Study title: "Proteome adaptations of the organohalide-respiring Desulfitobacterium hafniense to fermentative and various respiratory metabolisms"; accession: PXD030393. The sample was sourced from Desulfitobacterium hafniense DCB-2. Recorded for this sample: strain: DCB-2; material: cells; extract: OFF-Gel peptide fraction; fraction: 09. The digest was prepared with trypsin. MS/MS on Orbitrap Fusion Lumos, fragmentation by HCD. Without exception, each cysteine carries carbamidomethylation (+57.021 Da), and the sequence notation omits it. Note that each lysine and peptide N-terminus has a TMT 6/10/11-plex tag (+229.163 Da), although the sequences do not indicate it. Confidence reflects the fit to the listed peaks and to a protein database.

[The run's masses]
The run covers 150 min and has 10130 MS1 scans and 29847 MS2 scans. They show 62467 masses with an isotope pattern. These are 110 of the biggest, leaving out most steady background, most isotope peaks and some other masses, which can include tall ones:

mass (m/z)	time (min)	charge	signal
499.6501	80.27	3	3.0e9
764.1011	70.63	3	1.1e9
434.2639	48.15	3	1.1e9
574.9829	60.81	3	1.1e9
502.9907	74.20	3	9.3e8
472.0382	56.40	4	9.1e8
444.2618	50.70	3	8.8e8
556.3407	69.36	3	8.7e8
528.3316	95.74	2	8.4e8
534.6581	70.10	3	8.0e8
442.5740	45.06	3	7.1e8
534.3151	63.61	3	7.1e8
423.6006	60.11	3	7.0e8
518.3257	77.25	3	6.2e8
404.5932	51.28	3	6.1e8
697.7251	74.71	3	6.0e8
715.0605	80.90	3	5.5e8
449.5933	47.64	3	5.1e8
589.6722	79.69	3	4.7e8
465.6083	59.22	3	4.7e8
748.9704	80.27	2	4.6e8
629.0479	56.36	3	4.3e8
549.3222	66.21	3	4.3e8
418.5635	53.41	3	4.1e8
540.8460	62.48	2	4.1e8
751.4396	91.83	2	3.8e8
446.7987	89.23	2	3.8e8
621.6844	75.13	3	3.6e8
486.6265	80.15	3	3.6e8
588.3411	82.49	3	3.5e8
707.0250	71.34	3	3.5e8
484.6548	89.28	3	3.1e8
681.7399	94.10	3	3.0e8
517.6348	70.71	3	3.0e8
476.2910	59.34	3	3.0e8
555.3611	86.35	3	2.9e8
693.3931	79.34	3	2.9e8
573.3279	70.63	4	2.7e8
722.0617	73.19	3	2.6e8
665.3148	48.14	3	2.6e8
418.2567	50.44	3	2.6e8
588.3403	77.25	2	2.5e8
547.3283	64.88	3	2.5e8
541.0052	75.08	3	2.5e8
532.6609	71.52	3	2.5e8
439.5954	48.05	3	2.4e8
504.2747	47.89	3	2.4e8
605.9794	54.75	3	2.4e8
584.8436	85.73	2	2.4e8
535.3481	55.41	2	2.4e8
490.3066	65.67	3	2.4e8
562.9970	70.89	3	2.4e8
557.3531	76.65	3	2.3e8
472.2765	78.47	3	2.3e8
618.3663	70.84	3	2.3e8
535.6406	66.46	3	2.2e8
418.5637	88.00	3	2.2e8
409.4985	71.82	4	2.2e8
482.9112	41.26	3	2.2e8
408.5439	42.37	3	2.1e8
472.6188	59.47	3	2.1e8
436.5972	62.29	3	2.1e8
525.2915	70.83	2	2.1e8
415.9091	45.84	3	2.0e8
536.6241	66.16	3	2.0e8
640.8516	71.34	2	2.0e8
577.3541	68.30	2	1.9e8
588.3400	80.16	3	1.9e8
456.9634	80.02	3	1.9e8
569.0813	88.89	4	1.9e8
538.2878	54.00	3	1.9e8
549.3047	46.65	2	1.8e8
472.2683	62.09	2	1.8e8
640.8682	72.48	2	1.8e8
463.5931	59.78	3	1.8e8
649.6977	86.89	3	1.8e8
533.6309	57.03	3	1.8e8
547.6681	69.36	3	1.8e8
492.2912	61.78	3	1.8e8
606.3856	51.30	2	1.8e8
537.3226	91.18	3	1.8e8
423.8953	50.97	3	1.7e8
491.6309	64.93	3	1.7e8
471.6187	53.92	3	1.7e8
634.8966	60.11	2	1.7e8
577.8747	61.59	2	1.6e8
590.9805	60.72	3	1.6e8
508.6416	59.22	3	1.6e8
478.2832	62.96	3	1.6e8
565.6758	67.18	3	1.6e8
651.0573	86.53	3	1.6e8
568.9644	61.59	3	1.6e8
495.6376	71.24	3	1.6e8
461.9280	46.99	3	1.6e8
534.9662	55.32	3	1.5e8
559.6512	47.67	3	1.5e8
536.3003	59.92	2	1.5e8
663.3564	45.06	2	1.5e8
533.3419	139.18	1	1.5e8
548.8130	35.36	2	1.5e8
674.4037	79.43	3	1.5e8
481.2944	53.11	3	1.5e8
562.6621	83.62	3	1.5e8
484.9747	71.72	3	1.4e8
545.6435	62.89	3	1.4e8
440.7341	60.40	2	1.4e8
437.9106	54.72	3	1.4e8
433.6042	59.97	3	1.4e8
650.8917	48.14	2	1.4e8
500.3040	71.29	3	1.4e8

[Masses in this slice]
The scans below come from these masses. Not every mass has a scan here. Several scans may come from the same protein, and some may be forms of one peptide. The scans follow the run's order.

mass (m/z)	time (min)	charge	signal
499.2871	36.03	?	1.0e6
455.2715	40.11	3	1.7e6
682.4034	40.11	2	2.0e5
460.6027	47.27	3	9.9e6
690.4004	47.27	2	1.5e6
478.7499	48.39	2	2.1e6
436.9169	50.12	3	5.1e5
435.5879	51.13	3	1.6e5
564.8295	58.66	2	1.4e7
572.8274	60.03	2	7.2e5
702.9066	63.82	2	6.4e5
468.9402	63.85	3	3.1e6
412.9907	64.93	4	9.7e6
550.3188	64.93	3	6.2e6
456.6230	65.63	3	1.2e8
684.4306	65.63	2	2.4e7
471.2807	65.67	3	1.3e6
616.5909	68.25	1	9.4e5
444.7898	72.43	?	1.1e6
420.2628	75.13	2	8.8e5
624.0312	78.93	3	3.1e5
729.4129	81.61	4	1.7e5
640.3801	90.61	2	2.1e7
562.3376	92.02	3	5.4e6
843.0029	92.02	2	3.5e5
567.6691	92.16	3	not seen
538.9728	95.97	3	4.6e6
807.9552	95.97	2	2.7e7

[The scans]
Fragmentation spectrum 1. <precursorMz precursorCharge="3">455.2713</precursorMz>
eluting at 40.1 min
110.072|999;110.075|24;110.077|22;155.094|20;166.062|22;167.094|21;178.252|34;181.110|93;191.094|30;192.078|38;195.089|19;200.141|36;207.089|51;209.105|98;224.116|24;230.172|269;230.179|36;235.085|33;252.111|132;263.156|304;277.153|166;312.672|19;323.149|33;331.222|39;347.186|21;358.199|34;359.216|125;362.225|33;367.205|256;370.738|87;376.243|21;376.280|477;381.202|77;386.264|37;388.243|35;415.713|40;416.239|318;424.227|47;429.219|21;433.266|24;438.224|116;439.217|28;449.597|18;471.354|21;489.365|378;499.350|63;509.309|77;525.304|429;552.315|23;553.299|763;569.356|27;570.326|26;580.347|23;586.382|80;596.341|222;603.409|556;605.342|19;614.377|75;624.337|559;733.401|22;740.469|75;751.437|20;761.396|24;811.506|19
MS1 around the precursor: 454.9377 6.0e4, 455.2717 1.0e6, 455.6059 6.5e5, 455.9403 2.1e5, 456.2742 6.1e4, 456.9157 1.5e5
Possible sequences:
1. EGHAHNIK: 0.99
Source protein: DNA-directed RNA polymerase subunit beta' (rpoC, Q250N9)
Peak labels: 376.280 y1 | 489.365 y2 | 603.409 y3 | 740.469 y4 | 370.738 y4^2+ | 811.506 y5 | 359.216 b1 | 416.239 b2 | 553.299 b3 | 277.153 b3^2+ | 624.337 b4 | 312.672 b4^2+ | 761.396 b5 | 381.202 b5^2+ | 438.224 b6^2+ | 471.354 y2-H2O | 586.382 y3-NH3 | 362.225 y4-NH3^2+ | 429.219 b6-H2O^2+ | 331.222 a1 | 388.243 a2 | 525.304 a3 | 596.341 a4 | 733.401 a5 | 449.597 prec-NH3^3+ | 167.094 int GH-CO | 181.110 int HA-CO | 195.089 int GH | 209.105 int HA | 224.116 int HN-CO | 252.111 int HN | 323.149 int AHN | 110.072 H immonium | 230.172 tag ion

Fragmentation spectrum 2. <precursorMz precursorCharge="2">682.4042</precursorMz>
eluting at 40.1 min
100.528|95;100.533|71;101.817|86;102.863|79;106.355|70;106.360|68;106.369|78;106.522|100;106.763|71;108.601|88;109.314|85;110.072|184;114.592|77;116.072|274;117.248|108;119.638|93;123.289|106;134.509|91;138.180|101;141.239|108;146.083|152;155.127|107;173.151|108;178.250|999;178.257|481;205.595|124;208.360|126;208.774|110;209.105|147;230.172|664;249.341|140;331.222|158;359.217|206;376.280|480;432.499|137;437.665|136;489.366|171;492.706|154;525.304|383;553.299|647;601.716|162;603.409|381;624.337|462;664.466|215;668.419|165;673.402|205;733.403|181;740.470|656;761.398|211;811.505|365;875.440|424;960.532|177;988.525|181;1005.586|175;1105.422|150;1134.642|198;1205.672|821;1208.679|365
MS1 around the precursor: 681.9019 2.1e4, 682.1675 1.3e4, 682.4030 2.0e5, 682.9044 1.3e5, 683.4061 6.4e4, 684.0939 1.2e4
Same neutral mass as scan 1, in a different charge state and at about the same time. Recurring here: scan 1's b3, b4, b5, y1, y2, y3, y4 and y5.
Possible sequences:
1. EGHAHNIK: 0.99
Source protein: DNA-directed RNA polymerase subunit beta' (rpoC, Q250N9)
Peak labels: 376.280 y1 | 489.366 y2 | 603.409 y3 | 740.470 y4 | 811.505 y5 | 1005.586 y7 | 359.217 b1 | 553.299 b3 | 624.337 b4 | 761.398 b5 | 875.440 b6 | 988.525 b7 | 331.222 a1 | 525.304 a3 | 733.403 a5 | 960.532 a7 | 673.402 prec-H2O^2+ | 209.105 int HA | 110.072 H immonium | 230.172 tag ion

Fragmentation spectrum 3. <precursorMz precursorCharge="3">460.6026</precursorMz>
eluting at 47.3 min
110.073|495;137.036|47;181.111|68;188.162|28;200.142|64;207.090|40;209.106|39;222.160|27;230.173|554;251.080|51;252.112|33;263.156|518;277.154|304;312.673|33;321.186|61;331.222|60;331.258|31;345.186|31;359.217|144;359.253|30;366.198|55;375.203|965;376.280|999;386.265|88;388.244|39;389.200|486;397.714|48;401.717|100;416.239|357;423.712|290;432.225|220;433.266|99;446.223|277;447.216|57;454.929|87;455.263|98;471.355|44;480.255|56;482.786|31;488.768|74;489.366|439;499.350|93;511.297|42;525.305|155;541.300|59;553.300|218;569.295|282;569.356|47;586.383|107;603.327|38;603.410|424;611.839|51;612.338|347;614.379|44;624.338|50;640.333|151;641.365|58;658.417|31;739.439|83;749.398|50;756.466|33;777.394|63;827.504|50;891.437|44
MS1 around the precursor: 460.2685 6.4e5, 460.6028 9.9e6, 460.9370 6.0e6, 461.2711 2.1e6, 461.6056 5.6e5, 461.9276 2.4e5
Compared with scan 2, this peptide measures about 15.99 Da heavier. Recurring here: scan 2's b1, b3, b4, y1, y2 and y3. Moved by the same mass: that scan's b5 to 777.394, b6 to 891.437, y4 to 756.466, y5 to 827.504.
Possible sequences:
1. EGHAH(+15.99)NIK: 0.90
Source protein: DNA-directed RNA polymerase subunit beta' (rpoC, Q250N9)
Peak labels: 376.280 y1 | 489.366 y2 | 603.410 y3 | 756.466 y4 | 827.504 y5 | 482.786 y6^2+ | 511.297 y7^2+ | 359.217 b1 | 416.239 b2 | 553.300 b3 | 277.154 b3^2+ | 624.338 b4 | 312.673 b4^2+ | 777.394 b5 | 389.200 b5^2+ | 891.437 b6 | 446.223 b6^2+ | 359.253 y1-NH3 | 471.355 y2-H2O | 586.383 y3-NH3 | 739.439 y4-NH3 | 331.222 a1 | 388.244 a2 | 525.305 a3 | 749.398 a5 | 454.929 prec-NH3^3+ | 181.111 int HA-CO | 209.106 int HA | 110.073 H immonium | 230.173 tag ion | 455.263 prec-NH3^3+ isotope

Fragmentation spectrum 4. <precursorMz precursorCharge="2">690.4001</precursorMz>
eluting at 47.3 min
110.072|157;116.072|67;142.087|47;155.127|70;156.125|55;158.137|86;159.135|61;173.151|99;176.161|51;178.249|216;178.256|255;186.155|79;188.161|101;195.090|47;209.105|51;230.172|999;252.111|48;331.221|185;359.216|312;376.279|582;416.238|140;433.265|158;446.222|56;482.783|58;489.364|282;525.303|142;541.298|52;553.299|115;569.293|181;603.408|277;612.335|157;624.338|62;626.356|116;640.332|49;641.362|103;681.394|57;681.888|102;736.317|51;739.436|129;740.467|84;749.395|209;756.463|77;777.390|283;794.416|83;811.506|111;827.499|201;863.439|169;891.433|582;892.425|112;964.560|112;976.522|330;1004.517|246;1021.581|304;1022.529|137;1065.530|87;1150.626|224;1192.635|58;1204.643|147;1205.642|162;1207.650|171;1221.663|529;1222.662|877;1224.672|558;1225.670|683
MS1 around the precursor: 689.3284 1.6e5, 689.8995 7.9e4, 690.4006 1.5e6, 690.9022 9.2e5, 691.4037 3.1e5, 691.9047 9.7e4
Same neutral mass as scan 3, at another charge and at about the same time. Recurring here: that scan's b6, b6^2+, y1, y2, y3, y4, y5 and y6^2+.
Possible sequences:
1. EGHAH(+15.99)NIK: 0.55
2. EGH(+15.99)AHNIK: 0.15
Same sequence; the site is what is uncertain.
Source protein: DNA-directed RNA polymerase subunit beta' (rpoC, Q250N9), if the peptide is right
Peak labels, assuming the first: 376.279 y1 | 489.364 y2 | 603.408 y3 | 756.463 y4 | 827.499 y5 | 964.560 y6 | 482.783 y6^2+ | 1021.581 y7 | 359.216 b1 | 416.238 b2 | 553.299 b3 | 624.338 b4 | 777.390 b5 | 891.433 b6 | 446.222 b6^2+ | 1004.517 b7 | 739.436 y4-NH3 | 331.221 a1 | 525.303 a3 | 749.395 a5 | 863.439 a6 | 976.522 a7 | 681.394 prec-H2O^2+ | 681.888 prec-NH3^2+ | 110.072 H immonium | 230.172 tag ion

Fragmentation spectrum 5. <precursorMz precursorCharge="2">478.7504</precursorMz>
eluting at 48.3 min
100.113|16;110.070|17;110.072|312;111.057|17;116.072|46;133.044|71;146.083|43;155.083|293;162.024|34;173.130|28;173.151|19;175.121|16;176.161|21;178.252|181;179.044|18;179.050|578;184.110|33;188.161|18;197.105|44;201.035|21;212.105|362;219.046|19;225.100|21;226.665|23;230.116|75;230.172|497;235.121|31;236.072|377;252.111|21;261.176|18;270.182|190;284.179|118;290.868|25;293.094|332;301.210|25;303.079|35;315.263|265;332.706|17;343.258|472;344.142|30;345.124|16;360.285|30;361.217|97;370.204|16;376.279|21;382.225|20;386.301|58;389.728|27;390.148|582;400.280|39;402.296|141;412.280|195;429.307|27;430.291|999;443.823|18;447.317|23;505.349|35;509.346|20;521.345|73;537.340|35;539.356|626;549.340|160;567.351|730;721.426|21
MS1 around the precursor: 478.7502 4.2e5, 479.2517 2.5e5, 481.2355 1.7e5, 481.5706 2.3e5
Possible sequences:
1. ISHPGGC: 0.98
Source protein: UDP-N-acetylglucosamine 1-carboxyvinyltransferase (murA, B8FZ31)
Peak labels: 179.050 y1 | 236.072 y2 | 293.094 y3 | 390.148 y4 | 343.258 b1 | 430.291 b2 | 567.351 b3 | 332.706 b4^2+ | 721.426 b5 | 361.217 b5^2+ | 389.728 b6^2+ | 412.280 b2-H2O | 549.340 b3-H2O | 315.263 a1 | 402.296 a2 | 539.356 a3 | 155.083 int PG | 197.105 int SH-CO | 212.105 int PGG | 225.100 int SH | 235.121 int HP | 110.072 H immonium | 133.044 C(cam) immonium | 230.172 tag ion

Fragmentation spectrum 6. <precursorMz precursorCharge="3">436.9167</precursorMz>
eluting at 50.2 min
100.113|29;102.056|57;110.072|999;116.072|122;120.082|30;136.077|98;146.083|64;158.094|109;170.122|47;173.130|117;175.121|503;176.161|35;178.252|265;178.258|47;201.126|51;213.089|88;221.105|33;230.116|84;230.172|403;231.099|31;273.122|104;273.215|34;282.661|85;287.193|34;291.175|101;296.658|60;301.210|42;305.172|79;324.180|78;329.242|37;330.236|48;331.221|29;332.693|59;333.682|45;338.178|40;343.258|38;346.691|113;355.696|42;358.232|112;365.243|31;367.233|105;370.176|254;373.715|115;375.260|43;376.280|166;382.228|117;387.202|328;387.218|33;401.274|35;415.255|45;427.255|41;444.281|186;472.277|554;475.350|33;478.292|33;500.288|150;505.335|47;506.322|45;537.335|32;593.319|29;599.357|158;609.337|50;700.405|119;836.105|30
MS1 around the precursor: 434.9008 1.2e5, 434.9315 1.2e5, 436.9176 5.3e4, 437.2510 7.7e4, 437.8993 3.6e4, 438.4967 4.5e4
Possible sequences:
1. GANHTVIPDR: 0.99
Source protein: UDP-N-acetylglucosamine 1-carboxyvinyltransferase (murA, B8FZ31)
Peak labels: 175.121 y1 | 387.202 y3 | 500.288 y4 | 599.357 y5 | 700.405 y6 | 287.193 b1 | 358.232 b2 | 472.277 b3 | 609.337 b4 | 305.172 b4^2+ | 355.696 b5^2+ | 158.094 y1-NH3 | 273.122 y2-NH3 | 370.176 y3-NH3 | 291.175 y5-H2O^2+ | 296.658 b4-NH3^2+ | 346.691 b5-H2O^2+ | 330.236 a2 | 444.281 a3 | 173.130 int TV-CO | 201.126 int TV | 213.089 int PD | 110.072 H immonium | 230.172 tag ion

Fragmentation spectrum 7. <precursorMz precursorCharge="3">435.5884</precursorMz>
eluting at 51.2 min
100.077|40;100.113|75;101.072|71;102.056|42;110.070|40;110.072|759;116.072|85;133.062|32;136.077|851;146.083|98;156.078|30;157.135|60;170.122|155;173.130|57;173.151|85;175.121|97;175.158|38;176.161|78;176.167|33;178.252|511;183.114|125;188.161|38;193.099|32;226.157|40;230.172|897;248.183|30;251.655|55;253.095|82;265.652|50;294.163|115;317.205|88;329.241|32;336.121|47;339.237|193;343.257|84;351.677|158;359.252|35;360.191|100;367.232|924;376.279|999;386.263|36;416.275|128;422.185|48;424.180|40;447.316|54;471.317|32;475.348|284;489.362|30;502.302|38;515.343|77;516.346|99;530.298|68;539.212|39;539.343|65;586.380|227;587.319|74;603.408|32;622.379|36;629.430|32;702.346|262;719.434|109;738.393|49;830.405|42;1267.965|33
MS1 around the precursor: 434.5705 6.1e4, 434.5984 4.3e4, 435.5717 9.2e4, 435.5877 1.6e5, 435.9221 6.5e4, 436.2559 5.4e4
Possible sequences:
1. HYGDQVK: 0.99
Source protein: IMP dehydrogenase (Dhaf_3214, B8G1I1)
Peak labels: 376.279 y1 | 475.348 y2 | 603.408 y3 | 367.232 b1 | 530.298 b2 | 265.652 b2^2+ | 587.319 b3 | 294.163 b3^2+ | 702.346 b4 | 351.677 b4^2+ | 830.405 b5 | 359.252 y1-NH3 | 586.380 y3-NH3 | 339.237 a1 | 502.302 a2 | 336.121 int YGD | 101.072 Q immonium | 110.072 H immonium | 136.077 Y immonium | 230.172 tag ion

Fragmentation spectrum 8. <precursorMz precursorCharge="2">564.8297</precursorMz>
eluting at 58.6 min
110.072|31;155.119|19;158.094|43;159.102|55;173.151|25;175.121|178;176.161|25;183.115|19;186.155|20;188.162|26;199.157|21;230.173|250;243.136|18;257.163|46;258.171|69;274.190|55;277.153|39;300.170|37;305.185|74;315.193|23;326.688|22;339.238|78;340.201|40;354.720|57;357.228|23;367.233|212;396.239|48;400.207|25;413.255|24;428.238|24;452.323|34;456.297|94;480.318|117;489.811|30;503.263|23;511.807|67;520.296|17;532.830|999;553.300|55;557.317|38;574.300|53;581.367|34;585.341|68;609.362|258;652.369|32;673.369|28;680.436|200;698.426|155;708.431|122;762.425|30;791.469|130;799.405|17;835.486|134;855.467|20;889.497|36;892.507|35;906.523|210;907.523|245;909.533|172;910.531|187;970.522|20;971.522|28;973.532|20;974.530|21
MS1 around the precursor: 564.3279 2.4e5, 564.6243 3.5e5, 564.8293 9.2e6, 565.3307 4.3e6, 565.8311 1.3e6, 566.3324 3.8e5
Possible sequences:
1. HIEVM(+15.99)VR: 0.99
Source protein: DNA-directed RNA polymerase subunit beta' (rpoC, Q250N9)
Peak labels: 175.121 y1 | 274.190 y2 | 520.296 y4 | 762.425 y6 | 367.233 b1 | 480.318 b2 | 609.362 b3 | 708.431 b4 | 354.720 b4^2+ | 855.467 b5 | 428.238 b5^2+ | 158.094 y1-NH3 | 257.163 y2-NH3 | 357.228 y3-CH4SO | 456.297 y4-CH4SO | 585.341 y5-CH4SO | 698.426 y6-CH4SO | 791.469 b5-CH4SO | 339.238 a1 | 452.323 a2 | 581.367 a3 | 680.436 a4 | 532.830 prec-CH4SO^2+ | 110.072 H immonium | 230.173 tag ion

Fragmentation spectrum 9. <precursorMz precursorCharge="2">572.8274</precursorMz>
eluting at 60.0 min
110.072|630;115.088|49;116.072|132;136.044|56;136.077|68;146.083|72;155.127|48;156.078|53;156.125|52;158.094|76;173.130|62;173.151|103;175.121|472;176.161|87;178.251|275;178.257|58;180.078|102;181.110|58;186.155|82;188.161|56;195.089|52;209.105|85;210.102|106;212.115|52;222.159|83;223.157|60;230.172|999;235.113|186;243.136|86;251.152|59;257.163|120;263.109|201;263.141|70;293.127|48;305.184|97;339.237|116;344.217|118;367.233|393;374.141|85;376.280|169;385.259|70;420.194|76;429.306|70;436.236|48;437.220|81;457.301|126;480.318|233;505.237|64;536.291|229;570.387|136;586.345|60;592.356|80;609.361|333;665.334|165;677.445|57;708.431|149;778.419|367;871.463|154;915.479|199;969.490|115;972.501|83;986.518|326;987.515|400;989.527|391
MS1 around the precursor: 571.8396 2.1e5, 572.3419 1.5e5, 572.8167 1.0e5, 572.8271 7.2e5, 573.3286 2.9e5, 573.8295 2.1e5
Against scan 8, the neutral mass is about 16.00 Da heavier. Shared peaks include scan 8's b1, b2, b3, b4 and y1. Shifted by that mass, divided by the ion's charge: scan 8's b5 to 871.463, b5^2+ to 436.236, y4 to 536.291, y6 to 778.419.
Possible sequences:
1. HIEVM(+31.99)VR: 0.90
Source protein: DNA-directed RNA polymerase subunit beta' (rpoC, Q250N9)
Peak labels: 175.121 y1 | 437.220 y3 | 536.291 y4 | 665.334 y5 | 778.419 y6 | 367.233 b1 | 480.318 b2 | 609.361 b3 | 708.431 b4 | 871.463 b5 | 436.236 b5^2+ | 158.094 y1-NH3 | 257.163 y2-NH3 | 420.194 y3-NH3 | 339.237 a1 | 505.237 int IEVM(+31.99) | 110.072 H immonium | 230.172 tag ion

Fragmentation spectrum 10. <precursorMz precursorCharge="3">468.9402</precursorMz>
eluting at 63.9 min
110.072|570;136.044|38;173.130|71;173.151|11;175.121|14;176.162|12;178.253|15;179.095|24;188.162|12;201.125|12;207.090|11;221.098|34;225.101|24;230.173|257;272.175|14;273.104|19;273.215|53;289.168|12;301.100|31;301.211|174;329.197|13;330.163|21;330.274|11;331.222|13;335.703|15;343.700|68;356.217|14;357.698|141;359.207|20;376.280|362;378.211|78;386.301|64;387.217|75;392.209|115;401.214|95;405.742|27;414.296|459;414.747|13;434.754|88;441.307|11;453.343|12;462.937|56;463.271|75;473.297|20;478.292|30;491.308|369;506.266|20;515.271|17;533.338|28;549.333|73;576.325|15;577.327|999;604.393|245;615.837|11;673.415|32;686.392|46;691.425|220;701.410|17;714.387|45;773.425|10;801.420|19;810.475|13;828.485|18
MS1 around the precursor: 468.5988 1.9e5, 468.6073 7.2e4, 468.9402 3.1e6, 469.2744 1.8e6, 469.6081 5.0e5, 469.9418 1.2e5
Possible sequences:
1. ALM(+31.99)HSLDK: 0.90
Source protein: DNA-directed RNA polymerase subunit beta' (rpoC, Q250N9)
Peak labels: 376.280 y1 | 491.308 y2 | 604.393 y3 | 691.425 y4 | 828.485 y5 | 414.747 y5^2+ | 301.211 b1 | 414.296 b2 | 577.327 b3 | 714.387 b4 | 357.698 b4^2+ | 801.420 b5 | 401.214 b5^2+ | 515.271 b7^2+ | 473.297 y2-H2O | 673.415 y4-H2O | 810.475 y5-H2O | 405.742 y5-H2O^2+ | 392.209 b5-H2O^2+ | 506.266 b7-H2O^2+ | 273.215 a1 | 386.301 a2 | 549.333 a3 | 686.392 a4 | 773.425 a5 | 462.937 prec-H2O^3+ | 173.130 int SL-CO | 201.125 int SL | 207.090 int HS-H2O | 225.101 int HS | 273.104 int M(+31.99)H-CO | 301.100 int M(+31.99)H | 110.072 H immonium | 230.173 tag ion | 463.271 prec-H2O^3+ isotope

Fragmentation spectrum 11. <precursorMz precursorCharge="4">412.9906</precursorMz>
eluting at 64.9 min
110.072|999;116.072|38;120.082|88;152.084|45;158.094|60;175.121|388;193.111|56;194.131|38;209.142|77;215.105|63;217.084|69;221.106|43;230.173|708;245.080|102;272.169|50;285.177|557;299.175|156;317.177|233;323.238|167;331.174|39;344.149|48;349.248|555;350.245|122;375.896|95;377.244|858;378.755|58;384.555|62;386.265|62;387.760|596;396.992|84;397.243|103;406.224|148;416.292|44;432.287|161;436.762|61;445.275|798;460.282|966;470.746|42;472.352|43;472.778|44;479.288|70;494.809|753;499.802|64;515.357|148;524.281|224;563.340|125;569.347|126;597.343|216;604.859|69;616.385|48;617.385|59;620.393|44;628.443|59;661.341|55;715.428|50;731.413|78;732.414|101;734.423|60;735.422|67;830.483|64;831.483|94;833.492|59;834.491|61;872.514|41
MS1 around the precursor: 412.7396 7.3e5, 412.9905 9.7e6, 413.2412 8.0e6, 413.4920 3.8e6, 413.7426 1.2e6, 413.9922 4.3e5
Possible sequences:
1. FM(+15.99)HVDELKR: 0.99
Source protein: UDP-N-acetylglucosamine 1-carboxyvinyltransferase (murA, B8FZ31)
Peak labels: 175.121 y1 | 323.238 y3^2+ | 387.760 y4^2+ | 445.275 y5^2+ | 494.809 y6^2+ | 563.340 y7^2+ | 375.896 y7^3+ | 377.244 b1 | 524.281 b2 | 661.341 b3 | 331.174 b3^2+ | 158.094 y1-NH3 | 515.357 y2-NH3 | 628.443 y3-NH3 | 378.755 y4-H2O^2+ | 872.514 y5-NH3 | 436.762 y5-NH3^2+ | 460.282 b2-CH4SO | 597.343 b3-CH4SO | 349.248 a1 | 396.992 prec-CH4SO^4+ | 215.105 int VD | 217.084 int DE-CO | 245.080 int DE | 344.149 int VDE | 715.428 int DELK | 110.072 H immonium | 120.082 F immonium | 230.173 tag ion | 397.243 prec-CH4SO^4+ isotope

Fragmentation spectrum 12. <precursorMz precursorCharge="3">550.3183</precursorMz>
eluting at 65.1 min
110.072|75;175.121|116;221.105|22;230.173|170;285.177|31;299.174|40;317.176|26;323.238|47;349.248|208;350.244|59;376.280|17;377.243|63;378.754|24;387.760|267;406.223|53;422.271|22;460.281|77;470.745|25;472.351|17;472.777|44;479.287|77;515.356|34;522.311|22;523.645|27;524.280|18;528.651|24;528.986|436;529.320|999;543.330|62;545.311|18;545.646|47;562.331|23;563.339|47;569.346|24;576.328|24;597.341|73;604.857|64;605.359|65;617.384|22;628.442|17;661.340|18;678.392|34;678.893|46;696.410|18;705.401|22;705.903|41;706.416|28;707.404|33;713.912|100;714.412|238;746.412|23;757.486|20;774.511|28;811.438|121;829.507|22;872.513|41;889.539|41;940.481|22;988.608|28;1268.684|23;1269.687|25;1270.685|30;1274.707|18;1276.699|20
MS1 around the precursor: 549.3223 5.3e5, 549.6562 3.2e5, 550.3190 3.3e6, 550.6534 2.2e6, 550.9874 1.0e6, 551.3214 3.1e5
Same neutral mass as scan 11, in a different charge state and at about the same time. Shared peaks include that scan's b1, b2, b3, y1, y3^2+, y4^2+ and y7^2+.
Possible sequences:
1. FM(+15.99)HVDELKR: 0.99
Source protein: UDP-N-acetylglucosamine 1-carboxyvinyltransferase (murA, B8FZ31)
Peak labels: 175.121 y1 | 323.238 y3^2+ | 774.511 y4 | 387.760 y4^2+ | 889.539 y5 | 988.608 y6 | 563.339 y7^2+ | 377.243 b1 | 524.280 b2 | 661.340 b3 | 515.356 y2-NH3 | 628.442 y3-NH3 | 757.486 y4-NH3 | 378.754 y4-H2O^2+ | 872.513 y5-NH3 | 460.281 b2-CH4SO | 597.341 b3-CH4SO | 696.410 b4-CH4SO | 811.438 b5-CH4SO | 940.481 b6-CH4SO | 349.248 a1 | 528.986 prec-CH4SO^3+ | 110.072 H immonium | 230.173 tag ion

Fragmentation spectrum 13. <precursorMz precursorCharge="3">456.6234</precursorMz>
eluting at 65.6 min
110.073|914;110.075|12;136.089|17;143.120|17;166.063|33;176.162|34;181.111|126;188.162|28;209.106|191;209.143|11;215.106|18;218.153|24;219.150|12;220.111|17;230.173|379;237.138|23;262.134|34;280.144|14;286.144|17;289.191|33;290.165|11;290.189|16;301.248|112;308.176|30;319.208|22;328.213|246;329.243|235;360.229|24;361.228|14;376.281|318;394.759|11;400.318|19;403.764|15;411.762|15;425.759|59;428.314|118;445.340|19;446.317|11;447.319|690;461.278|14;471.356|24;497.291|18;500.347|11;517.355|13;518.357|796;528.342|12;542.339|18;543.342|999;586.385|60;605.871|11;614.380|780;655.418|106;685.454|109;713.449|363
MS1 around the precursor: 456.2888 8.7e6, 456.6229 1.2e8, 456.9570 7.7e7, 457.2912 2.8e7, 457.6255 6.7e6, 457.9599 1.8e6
Possible sequences:
1. VVDAVHAAK: 0.99
Source protein: 60 kDa chaperonin (Dhaf_0735, B8FW13)
Peak labels: 376.281 y1 | 447.319 y2 | 518.357 y3 | 655.418 y4 | 328.213 y4^2+ | 329.243 b1 | 428.314 b2 | 543.342 b3 | 614.380 b4 | 713.449 b5 | 425.759 b6^2+ | 461.278 b7^2+ | 500.347 y3-H2O | 301.248 a1 | 400.318 a2 | 586.385 a4 | 685.454 a5 | 181.111 int HA-CO | 209.106 int HA | 209.143 int VH-CO | 215.106 int VD | 237.138 int VH | 280.144 int HAA | 286.144 int VDA | 308.176 int AVH | 110.073 H immonium | 230.173 tag ion

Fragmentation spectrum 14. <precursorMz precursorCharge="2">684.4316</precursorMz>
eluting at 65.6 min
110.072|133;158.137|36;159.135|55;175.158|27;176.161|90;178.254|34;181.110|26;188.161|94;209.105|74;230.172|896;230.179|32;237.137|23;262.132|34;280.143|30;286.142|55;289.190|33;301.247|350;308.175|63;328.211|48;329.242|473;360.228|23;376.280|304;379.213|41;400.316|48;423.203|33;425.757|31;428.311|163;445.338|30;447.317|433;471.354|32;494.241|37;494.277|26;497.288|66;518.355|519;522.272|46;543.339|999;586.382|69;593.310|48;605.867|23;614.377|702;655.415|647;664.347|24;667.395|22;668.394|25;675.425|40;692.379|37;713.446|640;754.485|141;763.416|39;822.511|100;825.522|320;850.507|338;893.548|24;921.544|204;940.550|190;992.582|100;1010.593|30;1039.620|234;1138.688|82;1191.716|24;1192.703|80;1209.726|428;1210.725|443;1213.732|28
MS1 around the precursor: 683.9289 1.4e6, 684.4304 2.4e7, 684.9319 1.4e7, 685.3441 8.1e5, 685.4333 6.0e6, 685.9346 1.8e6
The same neutral mass as scan 13, in a different charge state and at about the same time. Shared peaks include that scan's b4, b5, b6^2+, y1, y2, y3, y4 and y4^2+.
Possible sequences:
1. VVDAVHAAK: 0.99
Source protein: 60 kDa chaperonin (Dhaf_0735, B8FW13)
Peak labels: 376.280 y1 | 447.317 y2 | 518.355 y3 | 655.415 y4 | 328.211 y4^2+ | 754.485 y5 | 825.522 y6 | 940.550 y7 | 1039.620 y8 | 329.242 b1 | 428.311 b2 | 543.339 b3 | 614.377 b4 | 713.446 b5 | 850.507 b6 | 425.757 b6^2+ | 921.544 b7 | 992.582 b8 | 301.247 a1 | 400.316 a2 | 586.382 a4 | 822.511 a6 | 893.548 a7 | 675.425 prec-H2O^2+ | 181.110 int HA-CO | 209.105 int HA | 237.137 int VH | 280.143 int HAA | 286.142 int VDA | 308.175 int AVH | 379.213 int AVHA | 423.203 int DAVH | 110.072 H immonium | 230.172 tag ion

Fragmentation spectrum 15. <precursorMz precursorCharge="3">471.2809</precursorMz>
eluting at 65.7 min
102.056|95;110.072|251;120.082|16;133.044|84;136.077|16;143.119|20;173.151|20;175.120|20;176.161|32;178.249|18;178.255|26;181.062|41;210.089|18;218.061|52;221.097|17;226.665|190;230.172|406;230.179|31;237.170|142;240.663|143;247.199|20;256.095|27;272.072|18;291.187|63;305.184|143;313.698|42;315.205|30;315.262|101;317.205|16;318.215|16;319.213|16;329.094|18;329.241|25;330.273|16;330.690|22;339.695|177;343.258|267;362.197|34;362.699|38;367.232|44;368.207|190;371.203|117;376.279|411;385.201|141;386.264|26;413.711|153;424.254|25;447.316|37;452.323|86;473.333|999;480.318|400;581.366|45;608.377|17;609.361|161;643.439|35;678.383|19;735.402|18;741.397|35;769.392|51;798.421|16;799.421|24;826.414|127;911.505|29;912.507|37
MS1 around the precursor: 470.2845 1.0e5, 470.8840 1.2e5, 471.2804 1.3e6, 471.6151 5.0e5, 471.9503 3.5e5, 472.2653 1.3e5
Possible sequences:
1. LHQ(+0.98)CGLPK: 0.99
Source protein: DNA-directed RNA polymerase subunit beta' (rpoC, Q250N9)
Peak labels: 376.279 y1 | 473.333 y2 | 237.170 y2^2+ | 643.439 y4 | 343.258 b1 | 480.318 b2 | 240.663 b2^2+ | 609.361 b3 | 305.184 b3^2+ | 769.392 b4 | 385.201 b4^2+ | 826.414 b5 | 413.711 b5^2+ | 315.262 a1 | 452.323 a2 | 581.366 a3 | 741.397 a4 | 798.421 a5 | 218.061 int CG | 110.072 H immonium | 133.044 C(cam) immonium | 230.172 tag ion

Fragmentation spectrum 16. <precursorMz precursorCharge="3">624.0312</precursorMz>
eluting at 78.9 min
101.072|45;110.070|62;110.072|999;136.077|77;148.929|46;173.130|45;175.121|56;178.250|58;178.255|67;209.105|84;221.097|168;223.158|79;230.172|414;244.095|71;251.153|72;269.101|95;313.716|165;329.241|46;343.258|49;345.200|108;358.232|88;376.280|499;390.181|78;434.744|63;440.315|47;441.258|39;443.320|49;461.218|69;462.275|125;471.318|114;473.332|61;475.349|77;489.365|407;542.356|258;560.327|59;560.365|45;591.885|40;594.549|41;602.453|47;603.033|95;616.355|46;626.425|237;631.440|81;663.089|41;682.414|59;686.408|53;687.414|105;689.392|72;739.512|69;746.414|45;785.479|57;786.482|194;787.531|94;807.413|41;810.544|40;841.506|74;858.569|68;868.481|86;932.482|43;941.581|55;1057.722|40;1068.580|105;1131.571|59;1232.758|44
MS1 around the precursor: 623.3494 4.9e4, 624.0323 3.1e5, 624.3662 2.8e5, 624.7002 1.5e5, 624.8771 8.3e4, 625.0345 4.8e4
Possible sequences:
1. GALAM(+15.99)GADQAIHIK: 0.99
Source protein: Electron transfer flavoprotein subunit beta (Dhaf_3648, B8FQX8)
Peak labels: 376.280 y1 | 489.365 y2 | 626.425 y3 | 313.716 y3^2+ | 739.512 y4 | 810.544 y5 | 358.232 b2 | 471.318 b3 | 542.356 b4 | 689.392 b5 | 746.414 b6 | 932.482 b8 | 1131.571 b10 | 682.414 b6-CH4SO | 868.481 b8-CH4SO | 443.320 a3 | 223.158 int IH-CO | 244.095 int DQ | 251.153 int IH | 101.072 Q immonium | 110.072 H immonium | 230.172 tag ion

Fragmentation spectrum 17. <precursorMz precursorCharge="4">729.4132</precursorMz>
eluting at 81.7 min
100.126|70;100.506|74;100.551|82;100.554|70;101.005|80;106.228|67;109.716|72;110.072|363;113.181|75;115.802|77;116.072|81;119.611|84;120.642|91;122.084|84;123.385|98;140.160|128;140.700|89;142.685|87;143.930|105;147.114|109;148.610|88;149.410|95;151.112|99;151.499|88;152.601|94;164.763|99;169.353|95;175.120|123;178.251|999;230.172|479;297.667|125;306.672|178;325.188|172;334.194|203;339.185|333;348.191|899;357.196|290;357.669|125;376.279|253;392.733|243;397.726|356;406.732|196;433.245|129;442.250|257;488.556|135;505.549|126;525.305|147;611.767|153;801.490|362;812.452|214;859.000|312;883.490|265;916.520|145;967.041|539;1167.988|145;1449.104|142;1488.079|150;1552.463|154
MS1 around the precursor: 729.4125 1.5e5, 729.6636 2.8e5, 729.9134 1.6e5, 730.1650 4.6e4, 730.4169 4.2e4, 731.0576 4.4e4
Possible sequences:
1. TGHSTVAVTDDGTANGKLVGLVTSR: 0.90
Source protein: IMP dehydrogenase (Dhaf_3214, B8G1I1)
Peak labels: 175.120 y1 | 801.490 y14^2+ | 859.000 y15^2+ | 916.520 y16^2+ | 967.041 y17^2+ | 525.305 b3 | 306.672 b4^2+ | 357.196 b5^2+ | 812.452 b6 | 406.732 b6^2+ | 883.490 b7 | 442.250 b7^2+ | 297.667 b4-H2O^2+ | 348.191 b5-H2O^2+ | 397.726 b6-H2O^2+ | 433.245 b7-H2O^2+ | 110.072 H immonium | 230.172 tag ion

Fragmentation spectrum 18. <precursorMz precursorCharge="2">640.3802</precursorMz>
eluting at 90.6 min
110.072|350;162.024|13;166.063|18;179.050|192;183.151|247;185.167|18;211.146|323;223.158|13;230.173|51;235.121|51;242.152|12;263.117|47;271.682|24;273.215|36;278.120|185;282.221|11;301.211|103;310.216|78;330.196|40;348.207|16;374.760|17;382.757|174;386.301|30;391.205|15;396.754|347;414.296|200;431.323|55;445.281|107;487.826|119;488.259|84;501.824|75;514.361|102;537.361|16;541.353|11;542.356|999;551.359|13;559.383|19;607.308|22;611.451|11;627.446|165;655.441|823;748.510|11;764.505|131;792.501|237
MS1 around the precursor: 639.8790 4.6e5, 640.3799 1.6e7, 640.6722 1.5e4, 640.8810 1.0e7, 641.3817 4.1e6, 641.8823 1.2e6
Possible sequences:
1. ALQIHPLVC: 0.99
Source protein: DNA-directed RNA polymerase subunit beta' (rpoC, Q250N9)
Peak labels: 179.050 y1 | 278.120 y2 | 391.205 y3 | 488.259 y4 | 301.211 b1 | 414.296 b2 | 542.356 b3 | 655.441 b4 | 792.501 b5 | 396.754 b5^2+ | 445.281 b6^2+ | 501.824 b7^2+ | 551.359 b8^2+ | 273.215 a1 | 386.301 a2 | 514.361 a3 | 627.446 a4 | 764.505 a5 | 183.151 int PL-CO | 211.146 int PL | 235.121 int HP | 242.152 int LQ | 310.216 int PLV | 348.207 int IHP | 110.072 H immonium | 230.173 tag ion

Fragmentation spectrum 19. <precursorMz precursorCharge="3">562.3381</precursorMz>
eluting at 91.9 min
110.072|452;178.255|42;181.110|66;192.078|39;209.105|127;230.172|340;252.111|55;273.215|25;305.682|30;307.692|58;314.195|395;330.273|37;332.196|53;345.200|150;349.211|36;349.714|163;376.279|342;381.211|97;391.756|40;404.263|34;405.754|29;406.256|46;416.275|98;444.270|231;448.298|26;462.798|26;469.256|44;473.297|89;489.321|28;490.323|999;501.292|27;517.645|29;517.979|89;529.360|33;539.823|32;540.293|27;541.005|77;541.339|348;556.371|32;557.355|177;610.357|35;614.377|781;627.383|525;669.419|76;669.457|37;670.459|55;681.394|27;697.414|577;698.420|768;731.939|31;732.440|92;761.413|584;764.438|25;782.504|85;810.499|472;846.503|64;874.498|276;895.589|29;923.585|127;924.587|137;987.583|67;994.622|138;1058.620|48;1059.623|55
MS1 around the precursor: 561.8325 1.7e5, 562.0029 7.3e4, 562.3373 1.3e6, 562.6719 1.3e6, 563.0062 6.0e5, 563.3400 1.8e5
Possible sequences:
1. DVLGM(+15.99)LIAHNK: 0.99
Source protein: 60 kDa chaperonin (Dhaf_0735, B8FW13)
Peak labels: 376.279 y1 | 490.323 y2 | 627.383 y3 | 314.195 y3^2+ | 698.420 y4 | 349.714 y4^2+ | 406.256 y5^2+ | 924.587 y6 | 462.798 y6^2+ | 345.200 b1 | 444.270 b2 | 557.355 b3 | 614.377 b4 | 761.413 b5 | 874.498 b6 | 987.583 b7 | 1058.620 b8 | 473.297 y2-NH3 | 610.357 y3-NH3 | 305.682 y3-NH3^2+ | 681.394 y4-NH3 | 697.414 b5-CH4SO | 810.499 b6-CH4SO | 923.585 b7-CH4SO | 994.622 b8-CH4SO | 416.275 a2 | 529.360 a3 | 846.503 a6 | 541.005 prec-CH4SO^3+ | 181.110 int AH-CO | 209.105 int AH | 252.111 int HN | 110.072 H immonium | 230.172 tag ion | 1059.623 b8 isotope

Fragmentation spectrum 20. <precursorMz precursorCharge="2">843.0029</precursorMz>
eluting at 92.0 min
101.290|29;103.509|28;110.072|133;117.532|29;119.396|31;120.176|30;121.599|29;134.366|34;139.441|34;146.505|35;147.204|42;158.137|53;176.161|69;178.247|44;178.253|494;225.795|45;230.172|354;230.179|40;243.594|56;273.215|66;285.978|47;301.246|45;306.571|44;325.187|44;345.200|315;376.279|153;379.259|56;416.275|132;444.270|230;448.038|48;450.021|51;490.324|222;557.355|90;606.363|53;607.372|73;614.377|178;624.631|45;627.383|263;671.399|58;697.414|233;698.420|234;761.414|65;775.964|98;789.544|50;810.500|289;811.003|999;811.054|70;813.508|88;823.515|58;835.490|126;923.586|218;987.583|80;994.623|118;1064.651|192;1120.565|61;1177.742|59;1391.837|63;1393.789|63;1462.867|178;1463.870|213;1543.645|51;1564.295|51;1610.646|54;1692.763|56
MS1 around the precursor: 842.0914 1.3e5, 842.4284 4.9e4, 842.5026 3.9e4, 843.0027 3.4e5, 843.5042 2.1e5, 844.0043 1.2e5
Same neutral mass as scan 19, in a different charge state and at about the same time. Recurring here: that scan's b3, b4, b5, b7, y1, y2, y3 and y4.
Possible sequences:
1. DVLGM(+15.99)LIAHNK: 0.99
Source protein: 60 kDa chaperonin (Dhaf_0735, B8FW13)
Peak labels: 376.279 y1 | 490.324 y2 | 627.383 y3 | 698.420 y4 | 345.200 b1 | 444.270 b2 | 557.355 b3 | 614.377 b4 | 761.414 b5 | 987.583 b7 | 1064.651 y8-CH4SO | 1177.742 y9-CH4SO | 697.414 b5-CH4SO | 810.500 b6-CH4SO | 923.586 b7-CH4SO | 994.623 b8-CH4SO | 416.275 a2 | 811.003 prec-CH4SO^2+ | 110.072 H immonium | 230.172 tag ion

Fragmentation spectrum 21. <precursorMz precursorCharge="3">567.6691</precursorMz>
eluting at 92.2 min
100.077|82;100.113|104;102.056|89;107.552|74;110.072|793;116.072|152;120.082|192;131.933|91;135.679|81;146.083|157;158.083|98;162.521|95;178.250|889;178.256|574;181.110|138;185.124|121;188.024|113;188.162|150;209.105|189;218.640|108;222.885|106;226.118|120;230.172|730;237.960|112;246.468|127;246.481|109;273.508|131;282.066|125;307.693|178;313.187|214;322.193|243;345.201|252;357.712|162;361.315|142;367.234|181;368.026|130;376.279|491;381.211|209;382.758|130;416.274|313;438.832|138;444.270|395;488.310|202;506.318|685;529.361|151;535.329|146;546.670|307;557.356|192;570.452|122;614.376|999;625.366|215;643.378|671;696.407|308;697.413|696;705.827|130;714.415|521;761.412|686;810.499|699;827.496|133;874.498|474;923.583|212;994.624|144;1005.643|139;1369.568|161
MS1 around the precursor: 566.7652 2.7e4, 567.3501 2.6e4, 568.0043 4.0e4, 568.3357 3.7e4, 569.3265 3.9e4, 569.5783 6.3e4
Possible sequences: no peptide assigned

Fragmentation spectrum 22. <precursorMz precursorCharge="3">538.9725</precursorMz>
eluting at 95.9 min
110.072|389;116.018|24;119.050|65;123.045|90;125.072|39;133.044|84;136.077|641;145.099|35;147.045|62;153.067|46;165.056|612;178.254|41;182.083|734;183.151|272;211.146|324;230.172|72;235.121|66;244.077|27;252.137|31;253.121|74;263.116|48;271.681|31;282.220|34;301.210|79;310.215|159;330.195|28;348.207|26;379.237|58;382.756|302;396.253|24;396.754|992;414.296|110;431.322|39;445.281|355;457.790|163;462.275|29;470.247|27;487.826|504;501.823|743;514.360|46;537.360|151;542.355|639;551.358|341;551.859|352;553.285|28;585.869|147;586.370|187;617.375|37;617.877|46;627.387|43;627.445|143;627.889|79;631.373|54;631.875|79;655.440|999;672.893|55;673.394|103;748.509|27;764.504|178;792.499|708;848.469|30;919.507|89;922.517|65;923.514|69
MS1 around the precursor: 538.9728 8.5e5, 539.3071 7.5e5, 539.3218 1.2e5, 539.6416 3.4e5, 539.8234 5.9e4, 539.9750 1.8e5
Relative to scan 18, the neutral mass is about 335.15 Da heavier. The peaks in common include that scan's b2, b3, b4, b5, b5^2+, b6^2+, b7^2+ and b8^2+.
Possible sequences:
1. ALQIHPLVCTAY: 0.99
Source protein: DNA-directed RNA polymerase subunit beta' (rpoC, Q250N9)
Peak labels: 182.083 y1 | 253.121 y2 | 301.210 b1 | 414.296 b2 | 542.355 b3 | 655.440 b4 | 792.499 b5 | 396.754 b5^2+ | 445.281 b6^2+ | 501.823 b7^2+ | 551.358 b8^2+ | 631.373 b9^2+ | 672.893 b10-H2O^2+ | 514.360 a3 | 627.445 a4 | 764.504 a5 | 183.151 int PL-CO | 211.146 int PL | 235.121 int HP | 310.215 int PLV | 348.207 int IHP | 470.247 int PLVC | 110.072 H immonium | 133.044 C(cam) immonium | 136.077 Y immonium | 230.172 tag ion | 551.859 b8^2+ isotope | 631.875 b9^2+ isotope

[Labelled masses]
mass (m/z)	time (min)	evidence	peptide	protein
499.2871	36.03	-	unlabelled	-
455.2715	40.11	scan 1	EGHAHNIK	rpoC
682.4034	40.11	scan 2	EGHAHNIK	rpoC
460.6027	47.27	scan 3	EGHAH(+15.99)NIK	rpoC
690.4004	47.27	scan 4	EGHAH(+15.99)NIK (uncertain)	rpoC, if the peptide is right
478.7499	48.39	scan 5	ISHPGGC	murA
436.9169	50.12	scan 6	GANHTVIPDR	murA
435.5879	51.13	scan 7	HYGDQVK	IMP dehydrogenase (B8G1I1)
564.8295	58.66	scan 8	HIEVM(+15.99)VR	rpoC
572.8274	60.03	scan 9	HIEVM(+31.99)VR	rpoC
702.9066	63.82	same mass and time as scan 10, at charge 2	ALM(+31.99)HSLDK	rpoC
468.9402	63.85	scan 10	ALM(+31.99)HSLDK	rpoC
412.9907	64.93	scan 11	FM(+15.99)HVDELKR	murA
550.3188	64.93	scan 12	FM(+15.99)HVDELKR	murA
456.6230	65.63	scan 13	VVDAVHAAK	60 kDa chaperonin (B8FW13)
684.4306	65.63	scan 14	VVDAVHAAK	60 kDa chaperonin (B8FW13)
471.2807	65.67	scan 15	LHQ(+0.98)CGLPK	rpoC
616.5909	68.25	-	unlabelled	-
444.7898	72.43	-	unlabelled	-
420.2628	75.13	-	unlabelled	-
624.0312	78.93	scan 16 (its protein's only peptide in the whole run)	GALAM(+15.99)GADQAIHIK	Electron transfer flavoprotein subunit beta (B8FQX8) (rests on one peptide)
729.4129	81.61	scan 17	TGHSTVAVTDDGTANGKLVGLVTSR	IMP dehydrogenase (B8G1I1)
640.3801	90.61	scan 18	ALQIHPLVC	rpoC
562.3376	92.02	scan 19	DVLGM(+15.99)LIAHNK	60 kDa chaperonin (B8FW13)
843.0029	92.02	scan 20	DVLGM(+15.99)LIAHNK	60 kDa chaperonin (B8FW13)
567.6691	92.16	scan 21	unlabelled	-
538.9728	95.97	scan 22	ALQIHPLVCTAY	rpoC
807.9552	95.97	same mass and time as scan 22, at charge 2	ALQIHPLVCTAY	rpoC

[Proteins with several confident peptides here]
- Scans 1, 2, 3, 8, 9, 10, 15, 18 and 22: 6 peptides of DNA-directed RNA polymerase subunit beta' (rpoC, Q250N9). These scans cover residues 358-365, 383-390, 441-452, 677-684 and 1026-1032 of its 1161 residues. Scan 4 may belong here too.
- Scans 5, 6, 11 and 12: 3 peptides of UDP-N-acetylglucosamine 1-carboxyvinyltransferase (murA, B8FZ31). These scans cover residues 110-116, 223-232 and 331-339 of its 416 residues.
- Scans 7 and 17: 2 peptides of IMP dehydrogenase (Dhaf_3214, B8G1I1). These scans cover residues 126-150 and 280-286 of its 503 residues.
- Scans 13, 14, 19 and 20: 2 peptides of 60 kDa chaperonin (Dhaf_0735, B8FW13). These scans cover residues 247-257 and 386-394 of its 515 residues.